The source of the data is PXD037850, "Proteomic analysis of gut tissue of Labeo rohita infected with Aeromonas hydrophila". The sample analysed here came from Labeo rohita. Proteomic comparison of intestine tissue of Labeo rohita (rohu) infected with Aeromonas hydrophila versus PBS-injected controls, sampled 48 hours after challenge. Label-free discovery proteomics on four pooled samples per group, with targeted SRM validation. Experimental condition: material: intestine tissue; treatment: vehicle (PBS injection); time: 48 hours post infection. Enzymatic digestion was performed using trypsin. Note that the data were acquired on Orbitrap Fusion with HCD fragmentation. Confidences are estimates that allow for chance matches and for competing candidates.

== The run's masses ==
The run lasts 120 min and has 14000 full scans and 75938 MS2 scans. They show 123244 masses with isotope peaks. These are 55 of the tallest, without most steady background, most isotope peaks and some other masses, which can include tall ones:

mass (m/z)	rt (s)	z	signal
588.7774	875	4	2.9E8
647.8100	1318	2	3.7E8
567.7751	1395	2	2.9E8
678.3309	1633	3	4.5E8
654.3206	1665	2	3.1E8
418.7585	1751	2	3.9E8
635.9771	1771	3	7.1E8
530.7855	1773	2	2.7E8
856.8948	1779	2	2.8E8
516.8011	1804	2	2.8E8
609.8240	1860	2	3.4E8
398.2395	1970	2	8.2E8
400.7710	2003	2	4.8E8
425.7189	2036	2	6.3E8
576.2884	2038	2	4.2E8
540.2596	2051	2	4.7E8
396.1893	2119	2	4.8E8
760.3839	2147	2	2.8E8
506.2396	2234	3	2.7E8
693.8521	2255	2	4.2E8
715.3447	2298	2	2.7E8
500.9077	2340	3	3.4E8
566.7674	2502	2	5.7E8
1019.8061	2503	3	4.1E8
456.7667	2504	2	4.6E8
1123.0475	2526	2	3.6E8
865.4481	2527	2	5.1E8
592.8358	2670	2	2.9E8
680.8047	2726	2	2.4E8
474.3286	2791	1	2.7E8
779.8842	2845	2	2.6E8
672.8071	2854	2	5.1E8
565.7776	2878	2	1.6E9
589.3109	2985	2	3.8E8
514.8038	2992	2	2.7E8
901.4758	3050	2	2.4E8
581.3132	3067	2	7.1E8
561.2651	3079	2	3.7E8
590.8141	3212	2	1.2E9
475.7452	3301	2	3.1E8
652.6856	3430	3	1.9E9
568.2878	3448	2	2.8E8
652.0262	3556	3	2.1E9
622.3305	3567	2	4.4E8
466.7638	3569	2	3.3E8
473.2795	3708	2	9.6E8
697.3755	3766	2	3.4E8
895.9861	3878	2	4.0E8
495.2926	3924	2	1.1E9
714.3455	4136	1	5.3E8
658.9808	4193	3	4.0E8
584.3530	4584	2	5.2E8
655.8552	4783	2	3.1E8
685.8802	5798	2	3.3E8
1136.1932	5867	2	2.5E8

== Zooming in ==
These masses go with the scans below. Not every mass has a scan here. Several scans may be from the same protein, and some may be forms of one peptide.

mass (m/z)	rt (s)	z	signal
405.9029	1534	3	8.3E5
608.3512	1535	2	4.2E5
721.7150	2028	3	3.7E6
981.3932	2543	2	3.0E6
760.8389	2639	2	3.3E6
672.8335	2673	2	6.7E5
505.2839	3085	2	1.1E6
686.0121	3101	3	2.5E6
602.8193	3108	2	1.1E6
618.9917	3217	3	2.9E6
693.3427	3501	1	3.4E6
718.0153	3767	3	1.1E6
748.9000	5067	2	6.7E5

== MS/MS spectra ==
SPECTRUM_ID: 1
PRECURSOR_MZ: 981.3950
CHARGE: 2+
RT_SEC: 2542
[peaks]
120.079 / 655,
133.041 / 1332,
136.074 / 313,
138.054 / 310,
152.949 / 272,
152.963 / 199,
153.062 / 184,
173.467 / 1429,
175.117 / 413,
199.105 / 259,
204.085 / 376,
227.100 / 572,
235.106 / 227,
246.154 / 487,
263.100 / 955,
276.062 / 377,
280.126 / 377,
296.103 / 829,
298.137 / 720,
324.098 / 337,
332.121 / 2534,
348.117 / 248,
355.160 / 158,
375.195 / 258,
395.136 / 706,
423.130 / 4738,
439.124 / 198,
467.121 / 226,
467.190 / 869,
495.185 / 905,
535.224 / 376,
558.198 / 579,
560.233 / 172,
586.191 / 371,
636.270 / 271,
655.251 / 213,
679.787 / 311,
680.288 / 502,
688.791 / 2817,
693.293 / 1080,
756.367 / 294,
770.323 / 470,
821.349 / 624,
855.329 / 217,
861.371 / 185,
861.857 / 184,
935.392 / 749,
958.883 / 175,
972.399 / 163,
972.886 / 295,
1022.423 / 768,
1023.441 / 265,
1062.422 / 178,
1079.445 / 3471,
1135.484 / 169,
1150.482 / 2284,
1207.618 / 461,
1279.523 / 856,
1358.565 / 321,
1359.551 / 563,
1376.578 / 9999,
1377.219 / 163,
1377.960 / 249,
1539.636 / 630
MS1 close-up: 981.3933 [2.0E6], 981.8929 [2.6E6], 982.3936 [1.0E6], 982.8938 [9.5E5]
Best candidate: FDC(cam)YPEAGSNQGTC(cam)EAR
How sure: 0.99
Also possible: -
Protein: a variant or close relative of alpha-glucosidase (ROHU_027176, A0A498MAV4)
Ions assigned:
m/z 175.117: y1
m/z 246.154: y2
m/z 375.195: y3
m/z 535.224: y4
m/z 636.270: y5
m/z 693.293: y6
m/z 821.349: y7
m/z 935.392: y8
m/z 1022.423: y9
m/z 1079.445: y10
m/z 1150.482: y11
m/z 1279.523: y12
m/z 1376.578: y13
m/z 688.791: y13(2+)
m/z 1539.636: y14
m/z 770.323: y14(2+)
m/z 263.100: b2
m/z 423.130: b3
m/z 586.191: b4
m/z 1062.422: y10-NH3
m/z 1358.565: y13-H2O
m/z 1359.551: y13-NH3
m/z 679.787: y13-H2O(2+)
m/z 235.106: a2
m/z 395.136: a3
m/z 558.198: a4
m/z 199.105: PE-CO internal
m/z 227.100: PE internal
m/z 276.062: DC(cam) internal
m/z 280.126: PEA-H2O internal
m/z 296.103: C(cam)Y-CO internal
m/z 298.137: PEA internal
m/z 324.098: C(cam)Y internal
m/z 355.160: PEAG internal
m/z 439.124: DC(cam)Y internal
m/z 120.079: Imm-F
m/z 133.041: Imm-C(cam)
m/z 136.074: Imm-Y
m/z 680.288: y13-H2O(2+) isotope

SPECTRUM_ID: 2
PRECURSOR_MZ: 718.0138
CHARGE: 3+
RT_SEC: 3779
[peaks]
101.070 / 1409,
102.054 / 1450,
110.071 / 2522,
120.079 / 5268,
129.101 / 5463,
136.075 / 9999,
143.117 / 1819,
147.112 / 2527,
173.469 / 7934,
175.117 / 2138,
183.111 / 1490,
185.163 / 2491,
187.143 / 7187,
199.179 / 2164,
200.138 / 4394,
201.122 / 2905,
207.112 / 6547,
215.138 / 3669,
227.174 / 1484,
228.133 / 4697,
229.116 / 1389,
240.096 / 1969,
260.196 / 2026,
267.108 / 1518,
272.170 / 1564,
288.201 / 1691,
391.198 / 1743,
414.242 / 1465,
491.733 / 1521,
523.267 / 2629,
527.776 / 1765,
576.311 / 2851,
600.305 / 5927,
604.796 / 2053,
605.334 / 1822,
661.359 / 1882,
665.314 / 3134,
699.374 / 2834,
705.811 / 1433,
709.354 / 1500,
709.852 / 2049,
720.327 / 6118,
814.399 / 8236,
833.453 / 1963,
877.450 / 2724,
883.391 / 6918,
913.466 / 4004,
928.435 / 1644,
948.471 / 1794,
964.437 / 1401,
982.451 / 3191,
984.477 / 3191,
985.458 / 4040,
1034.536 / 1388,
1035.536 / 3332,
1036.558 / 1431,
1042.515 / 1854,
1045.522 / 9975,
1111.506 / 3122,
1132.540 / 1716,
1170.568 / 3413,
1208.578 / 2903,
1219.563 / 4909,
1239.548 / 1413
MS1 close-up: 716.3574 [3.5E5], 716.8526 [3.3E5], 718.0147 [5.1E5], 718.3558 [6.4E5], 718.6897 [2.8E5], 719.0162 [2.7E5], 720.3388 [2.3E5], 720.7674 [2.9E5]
Best candidate: HPDADALYVEQVDVGEAAPR
How sure: 0.99
Also possible: -
Protein: Aminoacyl tRNA synthase complex-interacting multifunctional protein 1 (H4Q32_004865, A0ABQ8MZD7)
Ions assigned:
m/z 175.117: y1
m/z 272.170: y2
m/z 414.242: y4
m/z 600.305: y6
m/z 699.374: y7
m/z 814.399: y8
m/z 913.466: y9
m/z 1170.568: y11
m/z 720.327: b7
m/z 883.391: b8
m/z 982.451: b9
m/z 491.733: b9(2+)
m/z 1111.506: b10
m/z 1239.548: b11
m/z 964.437: b9-H2O
m/z 101.070: Imm-Q
m/z 102.054: Imm-E
m/z 110.071: Imm-H
m/z 136.075: Imm-Y

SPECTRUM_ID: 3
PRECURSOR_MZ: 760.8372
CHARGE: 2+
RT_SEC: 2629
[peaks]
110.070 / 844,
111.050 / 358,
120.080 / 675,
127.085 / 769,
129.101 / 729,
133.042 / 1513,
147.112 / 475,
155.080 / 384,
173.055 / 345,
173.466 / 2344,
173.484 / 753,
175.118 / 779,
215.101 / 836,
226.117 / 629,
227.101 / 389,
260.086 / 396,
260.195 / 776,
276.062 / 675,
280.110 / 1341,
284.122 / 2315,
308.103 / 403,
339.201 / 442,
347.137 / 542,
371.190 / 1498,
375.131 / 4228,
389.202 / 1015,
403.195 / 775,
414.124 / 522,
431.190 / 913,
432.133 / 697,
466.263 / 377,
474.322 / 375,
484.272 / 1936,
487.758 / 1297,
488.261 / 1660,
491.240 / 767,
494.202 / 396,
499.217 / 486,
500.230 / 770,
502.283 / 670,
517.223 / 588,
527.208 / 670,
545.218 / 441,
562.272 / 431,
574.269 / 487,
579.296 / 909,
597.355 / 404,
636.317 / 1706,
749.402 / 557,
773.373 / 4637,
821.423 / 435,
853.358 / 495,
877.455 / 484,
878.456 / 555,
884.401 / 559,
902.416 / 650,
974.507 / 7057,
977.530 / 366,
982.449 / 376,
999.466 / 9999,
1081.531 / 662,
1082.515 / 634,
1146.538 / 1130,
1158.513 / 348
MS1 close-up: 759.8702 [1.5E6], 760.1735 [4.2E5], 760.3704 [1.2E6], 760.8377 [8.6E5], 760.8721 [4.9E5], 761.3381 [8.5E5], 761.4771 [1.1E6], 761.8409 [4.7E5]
Best candidate: VDC(cam)FPEPNASQEK
How sure: 0.99
Also possible: -
Protein: alpha-glucosidase (ROHU_027176, A0A498MAV4)
Ions assigned:
m/z 147.112: y1
m/z 491.240: y4
m/z 773.373: y7
m/z 902.416: y8
m/z 999.466: y9
m/z 1146.538: y10
m/z 215.101: b2
m/z 375.131: b3
m/z 129.101: y1-H2O
m/z 884.401: y8-H2O
m/z 982.449: y9-NH3
m/z 347.137: a3
m/z 120.080: Imm-F
m/z 133.042: Imm-C(cam)

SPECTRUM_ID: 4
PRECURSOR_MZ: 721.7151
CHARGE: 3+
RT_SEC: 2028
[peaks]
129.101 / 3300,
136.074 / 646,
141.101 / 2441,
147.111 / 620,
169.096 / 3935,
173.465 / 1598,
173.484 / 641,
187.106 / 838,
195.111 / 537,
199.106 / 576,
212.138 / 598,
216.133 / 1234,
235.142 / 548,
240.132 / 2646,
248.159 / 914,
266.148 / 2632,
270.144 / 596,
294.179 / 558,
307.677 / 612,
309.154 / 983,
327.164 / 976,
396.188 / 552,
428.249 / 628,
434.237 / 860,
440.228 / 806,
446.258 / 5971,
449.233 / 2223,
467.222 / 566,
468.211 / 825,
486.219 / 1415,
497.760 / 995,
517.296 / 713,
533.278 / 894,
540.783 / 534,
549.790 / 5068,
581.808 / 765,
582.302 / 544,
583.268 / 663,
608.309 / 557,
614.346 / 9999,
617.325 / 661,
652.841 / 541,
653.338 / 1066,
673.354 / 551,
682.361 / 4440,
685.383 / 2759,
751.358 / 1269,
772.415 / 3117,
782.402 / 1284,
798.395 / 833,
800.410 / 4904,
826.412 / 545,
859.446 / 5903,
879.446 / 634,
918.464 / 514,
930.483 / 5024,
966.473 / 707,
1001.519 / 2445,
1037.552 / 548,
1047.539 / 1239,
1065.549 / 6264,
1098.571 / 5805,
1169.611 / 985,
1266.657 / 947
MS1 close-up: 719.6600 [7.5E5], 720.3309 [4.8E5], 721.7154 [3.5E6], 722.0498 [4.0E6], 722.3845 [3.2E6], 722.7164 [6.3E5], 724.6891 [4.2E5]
Best candidate: VSKPTASEPPAPAASSAPAPTTK
How sure: 0.99
Also possible: -
Protein: Aminoacyl tRNA synthase complex-interacting multifunctional protein 1 (H4Q32_004865, A0ABQ8MZD7)
Ions assigned:
m/z 147.111: y1
m/z 248.159: y2
m/z 446.258: y4
m/z 517.296: y5
m/z 614.346: y6
m/z 307.677: y6(2+)
m/z 685.383: y7
m/z 772.415: y8
m/z 859.446: y9
m/z 930.483: y10
m/z 1001.519: y11
m/z 1098.571: y12
m/z 549.790: y12(2+)
m/z 1169.611: y13
m/z 1266.657: y14
m/z 682.361: y15(2+)
m/z 187.106: b2
m/z 800.410: b8
m/z 449.233: b9(2+)
m/z 497.760: b10(2+)
m/z 1065.549: b11
m/z 533.278: b11(2+)
m/z 581.808: b12(2+)
m/z 617.325: b13(2+)
m/z 652.841: b14(2+)
m/z 129.101: y1-H2O
m/z 428.249: y4-H2O
m/z 540.783: y12-H2O(2+)
m/z 673.354: y15-H2O(2+)
m/z 169.096: b2-H2O
m/z 782.402: b8-H2O
m/z 879.446: b9-H2O
m/z 440.228: b9-H2O(2+)
m/z 1047.539: b11-H2O
m/z 1037.552: a11
m/z 195.111: PP internal
m/z 199.106: PT internal
m/z 216.133: SK internal
m/z 240.132: APA internal
m/z 266.148: PPA internal
m/z 270.144: PTA internal
m/z 327.164: PAAS internal
m/z 434.237: PPAPA internal
m/z 486.219: PTASE internal
m/z 583.268: PTASEP internal

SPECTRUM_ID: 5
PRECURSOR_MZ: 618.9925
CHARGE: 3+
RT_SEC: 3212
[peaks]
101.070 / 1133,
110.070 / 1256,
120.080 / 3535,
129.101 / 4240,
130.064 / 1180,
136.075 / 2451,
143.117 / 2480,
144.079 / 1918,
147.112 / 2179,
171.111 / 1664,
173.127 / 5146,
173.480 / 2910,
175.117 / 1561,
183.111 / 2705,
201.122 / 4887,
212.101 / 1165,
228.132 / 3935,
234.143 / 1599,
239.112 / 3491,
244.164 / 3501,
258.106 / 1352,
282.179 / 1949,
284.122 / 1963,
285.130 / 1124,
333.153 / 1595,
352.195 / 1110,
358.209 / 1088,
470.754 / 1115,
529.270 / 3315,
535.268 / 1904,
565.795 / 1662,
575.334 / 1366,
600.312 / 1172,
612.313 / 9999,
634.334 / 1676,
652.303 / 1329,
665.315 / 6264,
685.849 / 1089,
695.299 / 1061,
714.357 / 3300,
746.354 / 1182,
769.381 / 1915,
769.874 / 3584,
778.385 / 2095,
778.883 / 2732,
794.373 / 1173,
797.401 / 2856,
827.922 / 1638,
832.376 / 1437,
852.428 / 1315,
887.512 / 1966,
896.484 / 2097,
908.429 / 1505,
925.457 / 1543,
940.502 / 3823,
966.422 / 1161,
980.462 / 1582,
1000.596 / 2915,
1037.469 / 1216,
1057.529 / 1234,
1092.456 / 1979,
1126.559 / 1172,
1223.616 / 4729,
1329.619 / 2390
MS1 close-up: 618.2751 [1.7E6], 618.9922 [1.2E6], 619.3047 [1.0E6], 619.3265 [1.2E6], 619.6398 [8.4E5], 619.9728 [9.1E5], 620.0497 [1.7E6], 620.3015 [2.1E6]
Best candidate: VTVQGFPGEPDKELNPK
How sure: 0.99
Also possible: -
Protein: Aminoacyl tRNA synthase complex-interacting multifunctional protein 1 (H4Q32_004865, A0ABQ8MZD7)
Ions assigned:
m/z 147.112: y1
m/z 244.164: y2
m/z 358.209: y3
m/z 940.502: y8
m/z 470.754: y8(2+)
m/z 1126.559: y10
m/z 1223.616: y11
m/z 612.313: y11(2+)
m/z 685.849: y12(2+)
m/z 714.357: y13(2+)
m/z 778.385: y14(2+)
m/z 827.922: y15(2+)
m/z 201.122: b2
m/z 129.101: y1-H2O
m/z 769.874: y14-NH3(2+)
m/z 183.111: b2-H2O
m/z 282.179: b3-H2O
m/z 769.381: b8-NH3
m/z 173.127: a2
m/z 212.101: NP internal
m/z 228.132: VQ internal
m/z 284.122: PGE internal
m/z 333.153: QGF internal
m/z 101.070: Imm-Q
m/z 120.080: Imm-F
m/z 778.883: y14(2+) isotope

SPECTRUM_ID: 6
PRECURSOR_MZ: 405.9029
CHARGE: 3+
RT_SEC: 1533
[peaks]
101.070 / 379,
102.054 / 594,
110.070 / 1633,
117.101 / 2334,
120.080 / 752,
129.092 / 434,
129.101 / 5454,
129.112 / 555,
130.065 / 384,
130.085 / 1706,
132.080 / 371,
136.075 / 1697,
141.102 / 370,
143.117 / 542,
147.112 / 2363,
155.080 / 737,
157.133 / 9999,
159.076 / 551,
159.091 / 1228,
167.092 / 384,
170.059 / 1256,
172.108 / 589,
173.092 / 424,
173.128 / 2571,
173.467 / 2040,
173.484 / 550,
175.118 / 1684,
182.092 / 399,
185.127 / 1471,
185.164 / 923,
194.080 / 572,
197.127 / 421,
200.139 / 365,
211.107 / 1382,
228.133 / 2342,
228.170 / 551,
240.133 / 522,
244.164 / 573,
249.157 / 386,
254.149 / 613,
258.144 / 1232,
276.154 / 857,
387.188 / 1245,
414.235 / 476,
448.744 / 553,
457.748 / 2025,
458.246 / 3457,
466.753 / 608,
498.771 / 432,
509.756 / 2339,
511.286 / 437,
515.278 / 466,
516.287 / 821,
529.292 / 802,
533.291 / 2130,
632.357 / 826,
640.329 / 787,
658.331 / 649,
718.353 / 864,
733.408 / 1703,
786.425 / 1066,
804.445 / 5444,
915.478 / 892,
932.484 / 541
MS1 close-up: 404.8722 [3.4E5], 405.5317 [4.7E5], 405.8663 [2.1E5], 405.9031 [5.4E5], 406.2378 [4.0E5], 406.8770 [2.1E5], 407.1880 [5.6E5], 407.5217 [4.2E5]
Best candidate: AIVQATVKEEK
How sure: 0.99
Also possible: -
Protein: Aminoacyl tRNA synthase complex-interacting multifunctional protein 1 (H4Q32_004865, A0ABQ8MZD7)
Ions assigned:
m/z 147.112: y1
m/z 276.154: y2
m/z 533.291: y4
m/z 632.357: y5
m/z 733.408: y6
m/z 804.445: y7
m/z 466.753: y8(2+)
m/z 516.287: y9(2+)
m/z 185.127: b2
m/z 129.101: y1-H2O
m/z 130.085: y1-NH3
m/z 258.144: y2-H2O
m/z 387.188: y3-H2O
m/z 515.278: y4-H2O
m/z 786.425: y7-H2O
m/z 915.478: y8-NH3
m/z 457.748: y8-H2O(2+)
m/z 458.246: y8-NH3(2+)
m/z 157.133: a2
m/z 155.080: AT-H2O internal
m/z 173.092: AT internal
m/z 200.139: VQ-CO internal
m/z 228.133: VQ internal
m/z 228.170: VK internal
m/z 101.070: Imm-Q
m/z 102.054: Imm-E

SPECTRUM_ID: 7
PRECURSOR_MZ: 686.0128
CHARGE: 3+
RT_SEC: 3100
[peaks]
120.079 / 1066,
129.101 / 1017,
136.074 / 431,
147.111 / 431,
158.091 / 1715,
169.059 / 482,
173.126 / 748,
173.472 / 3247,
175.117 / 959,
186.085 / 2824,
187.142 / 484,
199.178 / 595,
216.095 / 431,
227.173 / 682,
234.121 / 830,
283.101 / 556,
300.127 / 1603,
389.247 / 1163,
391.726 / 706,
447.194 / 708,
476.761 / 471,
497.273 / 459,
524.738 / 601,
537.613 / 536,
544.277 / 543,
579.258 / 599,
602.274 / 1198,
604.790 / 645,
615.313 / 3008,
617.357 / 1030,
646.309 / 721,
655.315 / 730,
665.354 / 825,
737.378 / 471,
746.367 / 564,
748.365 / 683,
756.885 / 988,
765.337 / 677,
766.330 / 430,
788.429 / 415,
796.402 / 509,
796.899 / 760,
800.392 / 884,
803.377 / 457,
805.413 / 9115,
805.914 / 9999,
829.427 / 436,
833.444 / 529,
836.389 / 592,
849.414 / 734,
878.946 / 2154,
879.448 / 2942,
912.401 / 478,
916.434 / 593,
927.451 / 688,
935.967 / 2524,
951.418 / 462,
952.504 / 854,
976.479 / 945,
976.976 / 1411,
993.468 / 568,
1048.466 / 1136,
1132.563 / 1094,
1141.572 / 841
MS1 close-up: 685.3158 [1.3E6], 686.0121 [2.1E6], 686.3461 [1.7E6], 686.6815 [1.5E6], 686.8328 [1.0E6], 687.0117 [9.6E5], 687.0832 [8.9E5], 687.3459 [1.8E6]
Best candidate: NANFPSQRPQSPDIDTLR
How sure: 0.99
Also possible: -
Protein: a variant or close relative of alpha-glucosidase (ROHU_027176, A0A498MAV4)
Ions assigned:
m/z 175.117: y1
m/z 389.247: y3
m/z 617.357: y5
m/z 829.427: y7
m/z 1141.572: y10
m/z 756.885: y13(2+)
m/z 805.413: y14(2+)
m/z 878.946: y15(2+)
m/z 935.967: y16(2+)
m/z 186.085: b2
m/z 300.127: b3
m/z 447.194: b4
m/z 748.365: y13-NH3(2+)
m/z 796.402: y14-H2O(2+)
m/z 796.899: y14-NH3(2+)
m/z 927.451: y16-NH3(2+)
m/z 169.059: b2-NH3
m/z 283.101: b3-NH3
m/z 158.091: a2
m/z 216.095: SQ internal
m/z 120.079: Imm-F
m/z 805.914: y14(2+) isotope
m/z 879.448: y15(2+) isotope

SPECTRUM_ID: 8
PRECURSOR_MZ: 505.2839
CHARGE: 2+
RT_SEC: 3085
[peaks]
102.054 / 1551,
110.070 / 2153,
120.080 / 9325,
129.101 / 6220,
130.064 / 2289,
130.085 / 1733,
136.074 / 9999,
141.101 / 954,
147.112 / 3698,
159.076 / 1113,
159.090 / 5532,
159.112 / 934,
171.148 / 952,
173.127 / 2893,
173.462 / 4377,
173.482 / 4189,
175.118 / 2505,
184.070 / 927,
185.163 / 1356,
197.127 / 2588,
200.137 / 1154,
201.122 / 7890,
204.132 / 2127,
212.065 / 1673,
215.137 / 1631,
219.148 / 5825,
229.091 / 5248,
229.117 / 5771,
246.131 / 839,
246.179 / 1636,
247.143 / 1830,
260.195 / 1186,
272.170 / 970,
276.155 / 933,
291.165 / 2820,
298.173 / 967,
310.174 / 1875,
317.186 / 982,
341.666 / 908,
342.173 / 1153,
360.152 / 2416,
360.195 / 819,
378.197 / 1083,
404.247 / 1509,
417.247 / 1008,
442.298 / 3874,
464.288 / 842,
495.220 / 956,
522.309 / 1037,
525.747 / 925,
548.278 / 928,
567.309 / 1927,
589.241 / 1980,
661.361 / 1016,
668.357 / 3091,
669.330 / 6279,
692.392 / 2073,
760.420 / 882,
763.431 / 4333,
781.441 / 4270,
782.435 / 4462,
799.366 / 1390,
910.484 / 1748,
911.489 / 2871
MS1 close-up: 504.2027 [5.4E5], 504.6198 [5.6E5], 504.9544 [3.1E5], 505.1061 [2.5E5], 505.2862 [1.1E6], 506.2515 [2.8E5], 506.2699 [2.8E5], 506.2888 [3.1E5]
Best candidate: VEITYLSGK
How sure: 0.99
Also possible: -
Protein: a variant or close relative of alpha-glucosidase (ROHU_027176, A0A498MAV4)
Ions assigned:
m/z 147.112: y1
m/z 204.132: y2
m/z 291.165: y3
m/z 404.247: y4
m/z 567.309: y5
m/z 668.357: y6
m/z 781.441: y7
m/z 910.484: y8
m/z 229.117: b2
m/z 129.101: y1-H2O
m/z 130.085: y1-NH3
m/z 763.431: y7-H2O
m/z 201.122: a2
m/z 378.197: ITY internal
m/z 102.054: Imm-E
m/z 136.074: Imm-Y

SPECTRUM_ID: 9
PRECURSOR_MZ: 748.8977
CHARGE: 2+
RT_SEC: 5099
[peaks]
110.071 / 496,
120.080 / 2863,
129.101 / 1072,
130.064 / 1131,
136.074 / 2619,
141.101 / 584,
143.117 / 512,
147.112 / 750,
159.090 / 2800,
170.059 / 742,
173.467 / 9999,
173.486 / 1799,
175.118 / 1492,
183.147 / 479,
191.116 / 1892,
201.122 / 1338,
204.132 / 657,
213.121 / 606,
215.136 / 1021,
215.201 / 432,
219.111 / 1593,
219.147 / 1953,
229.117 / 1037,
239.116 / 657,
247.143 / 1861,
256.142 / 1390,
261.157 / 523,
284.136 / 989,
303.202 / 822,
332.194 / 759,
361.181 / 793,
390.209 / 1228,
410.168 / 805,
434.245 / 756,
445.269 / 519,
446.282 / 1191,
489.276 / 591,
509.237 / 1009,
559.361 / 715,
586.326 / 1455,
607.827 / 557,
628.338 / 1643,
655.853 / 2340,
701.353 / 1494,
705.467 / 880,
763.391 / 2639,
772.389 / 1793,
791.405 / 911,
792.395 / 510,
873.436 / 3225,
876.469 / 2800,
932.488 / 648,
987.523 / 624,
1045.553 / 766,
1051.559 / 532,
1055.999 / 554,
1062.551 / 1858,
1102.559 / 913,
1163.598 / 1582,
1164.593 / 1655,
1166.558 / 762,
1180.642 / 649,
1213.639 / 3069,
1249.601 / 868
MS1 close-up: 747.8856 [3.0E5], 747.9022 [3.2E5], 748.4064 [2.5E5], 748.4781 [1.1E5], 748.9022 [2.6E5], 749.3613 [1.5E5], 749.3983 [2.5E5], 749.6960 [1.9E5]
Best candidate: WPPALSNEIVWGK
How sure: 0.99
Also possible: -
Protein: a variant or close relative of alpha-glucosidase (ROHU_027176, A0A498MAV4)
Ions assigned:
m/z 147.112: y1
m/z 204.132: y2
m/z 390.209: y3
m/z 489.276: y4
m/z 1045.553: y9
m/z 1213.639: y11
m/z 655.853: y12(2+)
m/z 284.136: b2
m/z 129.101: y1-H2O
m/z 256.142: a2
m/z 159.090: Imm-W
Another precursor seems to contribute: AFITWLSTGETIR [z=2] - y1 175.118, b2 219.111, b3 332.194, y7 763.391, y8 876.469, y9 1062.551, y10 1163.598

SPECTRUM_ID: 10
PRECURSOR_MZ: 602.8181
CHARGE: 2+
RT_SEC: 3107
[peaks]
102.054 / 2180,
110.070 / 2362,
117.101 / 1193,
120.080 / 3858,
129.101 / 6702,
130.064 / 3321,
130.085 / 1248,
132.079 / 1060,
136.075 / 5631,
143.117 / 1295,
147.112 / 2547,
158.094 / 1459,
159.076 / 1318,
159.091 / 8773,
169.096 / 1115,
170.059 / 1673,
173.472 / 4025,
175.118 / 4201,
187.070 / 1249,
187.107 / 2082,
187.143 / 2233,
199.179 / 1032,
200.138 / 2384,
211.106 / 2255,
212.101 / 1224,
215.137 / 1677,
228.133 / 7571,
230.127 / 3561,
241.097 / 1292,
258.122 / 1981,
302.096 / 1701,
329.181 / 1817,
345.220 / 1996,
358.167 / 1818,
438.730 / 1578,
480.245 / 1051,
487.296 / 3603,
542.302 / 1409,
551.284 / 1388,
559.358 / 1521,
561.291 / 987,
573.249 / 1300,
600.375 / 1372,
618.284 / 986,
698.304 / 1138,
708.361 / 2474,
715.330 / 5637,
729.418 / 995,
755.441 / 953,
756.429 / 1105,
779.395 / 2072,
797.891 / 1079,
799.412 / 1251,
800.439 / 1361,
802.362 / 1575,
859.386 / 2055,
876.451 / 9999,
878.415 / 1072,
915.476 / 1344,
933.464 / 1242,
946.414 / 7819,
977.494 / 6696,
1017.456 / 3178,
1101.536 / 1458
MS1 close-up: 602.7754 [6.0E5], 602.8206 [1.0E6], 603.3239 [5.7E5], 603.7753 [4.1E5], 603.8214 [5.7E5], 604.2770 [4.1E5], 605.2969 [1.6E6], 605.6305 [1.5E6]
Best candidate: VQTPAFTDAVR
How sure: 0.99
Also possible: -
Protein: Niban 1 (ROHU_037365, A0A498LZ60)
Ions assigned:
m/z 175.118: y1
m/z 345.220: y3
m/z 561.291: y5
m/z 708.361: y6
m/z 779.395: y7
m/z 876.451: y8
m/z 438.730: y8(2+)
m/z 977.494: y9
m/z 228.133: b2
m/z 329.181: b3
m/z 158.094: y1-NH3
m/z 211.106: b2-NH3
m/z 480.245: b5-NH3
m/z 200.138: a2
m/z 120.080: Imm-F

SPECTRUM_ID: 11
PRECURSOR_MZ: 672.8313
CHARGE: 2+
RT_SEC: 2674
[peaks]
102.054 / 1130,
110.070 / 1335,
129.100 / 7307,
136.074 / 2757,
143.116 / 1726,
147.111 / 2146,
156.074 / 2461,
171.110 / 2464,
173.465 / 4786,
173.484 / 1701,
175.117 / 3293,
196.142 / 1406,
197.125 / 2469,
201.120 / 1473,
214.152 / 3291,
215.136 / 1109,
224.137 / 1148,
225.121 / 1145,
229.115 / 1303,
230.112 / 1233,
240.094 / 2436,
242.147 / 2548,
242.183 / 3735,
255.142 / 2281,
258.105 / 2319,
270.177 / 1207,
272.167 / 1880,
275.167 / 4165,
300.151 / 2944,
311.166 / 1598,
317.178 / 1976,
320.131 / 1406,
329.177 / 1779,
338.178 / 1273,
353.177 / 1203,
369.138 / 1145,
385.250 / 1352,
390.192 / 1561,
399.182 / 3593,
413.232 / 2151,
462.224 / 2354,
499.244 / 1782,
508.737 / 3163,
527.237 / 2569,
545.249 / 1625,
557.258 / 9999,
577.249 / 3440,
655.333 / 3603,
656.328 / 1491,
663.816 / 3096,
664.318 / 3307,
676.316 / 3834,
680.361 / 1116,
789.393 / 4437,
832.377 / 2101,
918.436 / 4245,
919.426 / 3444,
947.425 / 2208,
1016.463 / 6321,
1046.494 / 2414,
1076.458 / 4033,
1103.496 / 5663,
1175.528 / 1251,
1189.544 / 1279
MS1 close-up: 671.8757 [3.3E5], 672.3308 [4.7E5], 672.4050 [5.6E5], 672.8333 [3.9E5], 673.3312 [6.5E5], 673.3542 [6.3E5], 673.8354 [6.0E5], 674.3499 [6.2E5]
Best candidate: QLSPSC(cam)SAELPR
How sure: 0.99
Also possible: -
Protein: Niban 1 (ROHU_037365, A0A498LZ60)
Ions assigned:
m/z 175.117: y1
m/z 272.167: y2
m/z 385.250: y3
m/z 832.377: y7
m/z 1016.463: y9
m/z 508.737: y9(2+)
m/z 1103.496: y10
m/z 242.147: b2
m/z 329.177: b3
m/z 255.142: y2-NH3
m/z 655.333: y6-NH3
m/z 224.137: b2-H2O
m/z 225.121: b2-NH3
m/z 311.166: b3-H2O
m/z 214.152: a2
m/z 663.816: parent-H2O(2+)
m/z 102.054: Imm-E
m/z 664.318: parent-H2O(2+) isotope

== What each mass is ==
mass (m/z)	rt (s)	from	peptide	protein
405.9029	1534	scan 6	AIVQATVKEEK	Aminoacyl tRNA synthase complex-interacting multifunctional protein 1 (A0ABQ8MZD7)
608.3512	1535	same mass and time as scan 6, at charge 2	AIVQATVKEEK	Aminoacyl tRNA synthase complex-interacting multifunctional protein 1 (A0ABQ8MZD7)
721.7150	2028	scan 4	VSKPTASEPPAPAASSAPAPTTK	Aminoacyl tRNA synthase complex-interacting multifunctional protein 1 (A0ABQ8MZD7)
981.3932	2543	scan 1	FDC(cam)YPEAGSNQGTC(cam)EAR	a variant or close relative of alpha-glucosidase (A0A498MAV4)
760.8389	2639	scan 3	VDC(cam)FPEPNASQEK	alpha-glucosidase (A0A498MAV4)
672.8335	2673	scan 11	QLSPSC(cam)SAELPR	Niban 1 (A0A498LZ60)
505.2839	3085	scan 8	VEITYLSGK	a variant or close relative of alpha-glucosidase (A0A498MAV4)
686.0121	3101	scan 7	NANFPSQRPQSPDIDTLR	a variant or close relative of alpha-glucosidase (A0A498MAV4)
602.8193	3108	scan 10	VQTPAFTDAVR	Niban 1 (A0A498LZ60)
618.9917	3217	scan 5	VTVQGFPGEPDKELNPK	Aminoacyl tRNA synthase complex-interacting multifunctional protein 1 (A0ABQ8MZD7)
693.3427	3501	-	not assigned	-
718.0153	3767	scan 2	HPDADALYVEQVDVGEAAPR	Aminoacyl tRNA synthase complex-interacting multifunctional protein 1 (A0ABQ8MZD7)
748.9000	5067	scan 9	WPPALSNEIVWGK	a variant or close relative of alpha-glucosidase (A0A498MAV4)

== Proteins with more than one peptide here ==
- Scans 1, 3, 7, 8 and 9: 5 peptides of alpha-glucosidase (ROHU_027176, A0A498MAV4) or of its close relatives.
- Scans 2, 4, 5 and 6: 4 peptides of Aminoacyl tRNA synthase complex-interacting multifunctional protein 1 (H4Q32_004865, A0ABQ8MZD7). These scans cover residues 36-46, 90-112, 166-185 and 247-263 of its 308 residues.
- Scans 10 and 11: 2 peptides of Niban 1 (ROHU_037365, A0A498LZ60). These scans cover residues 204-214 and 506-517 of its 857 residues.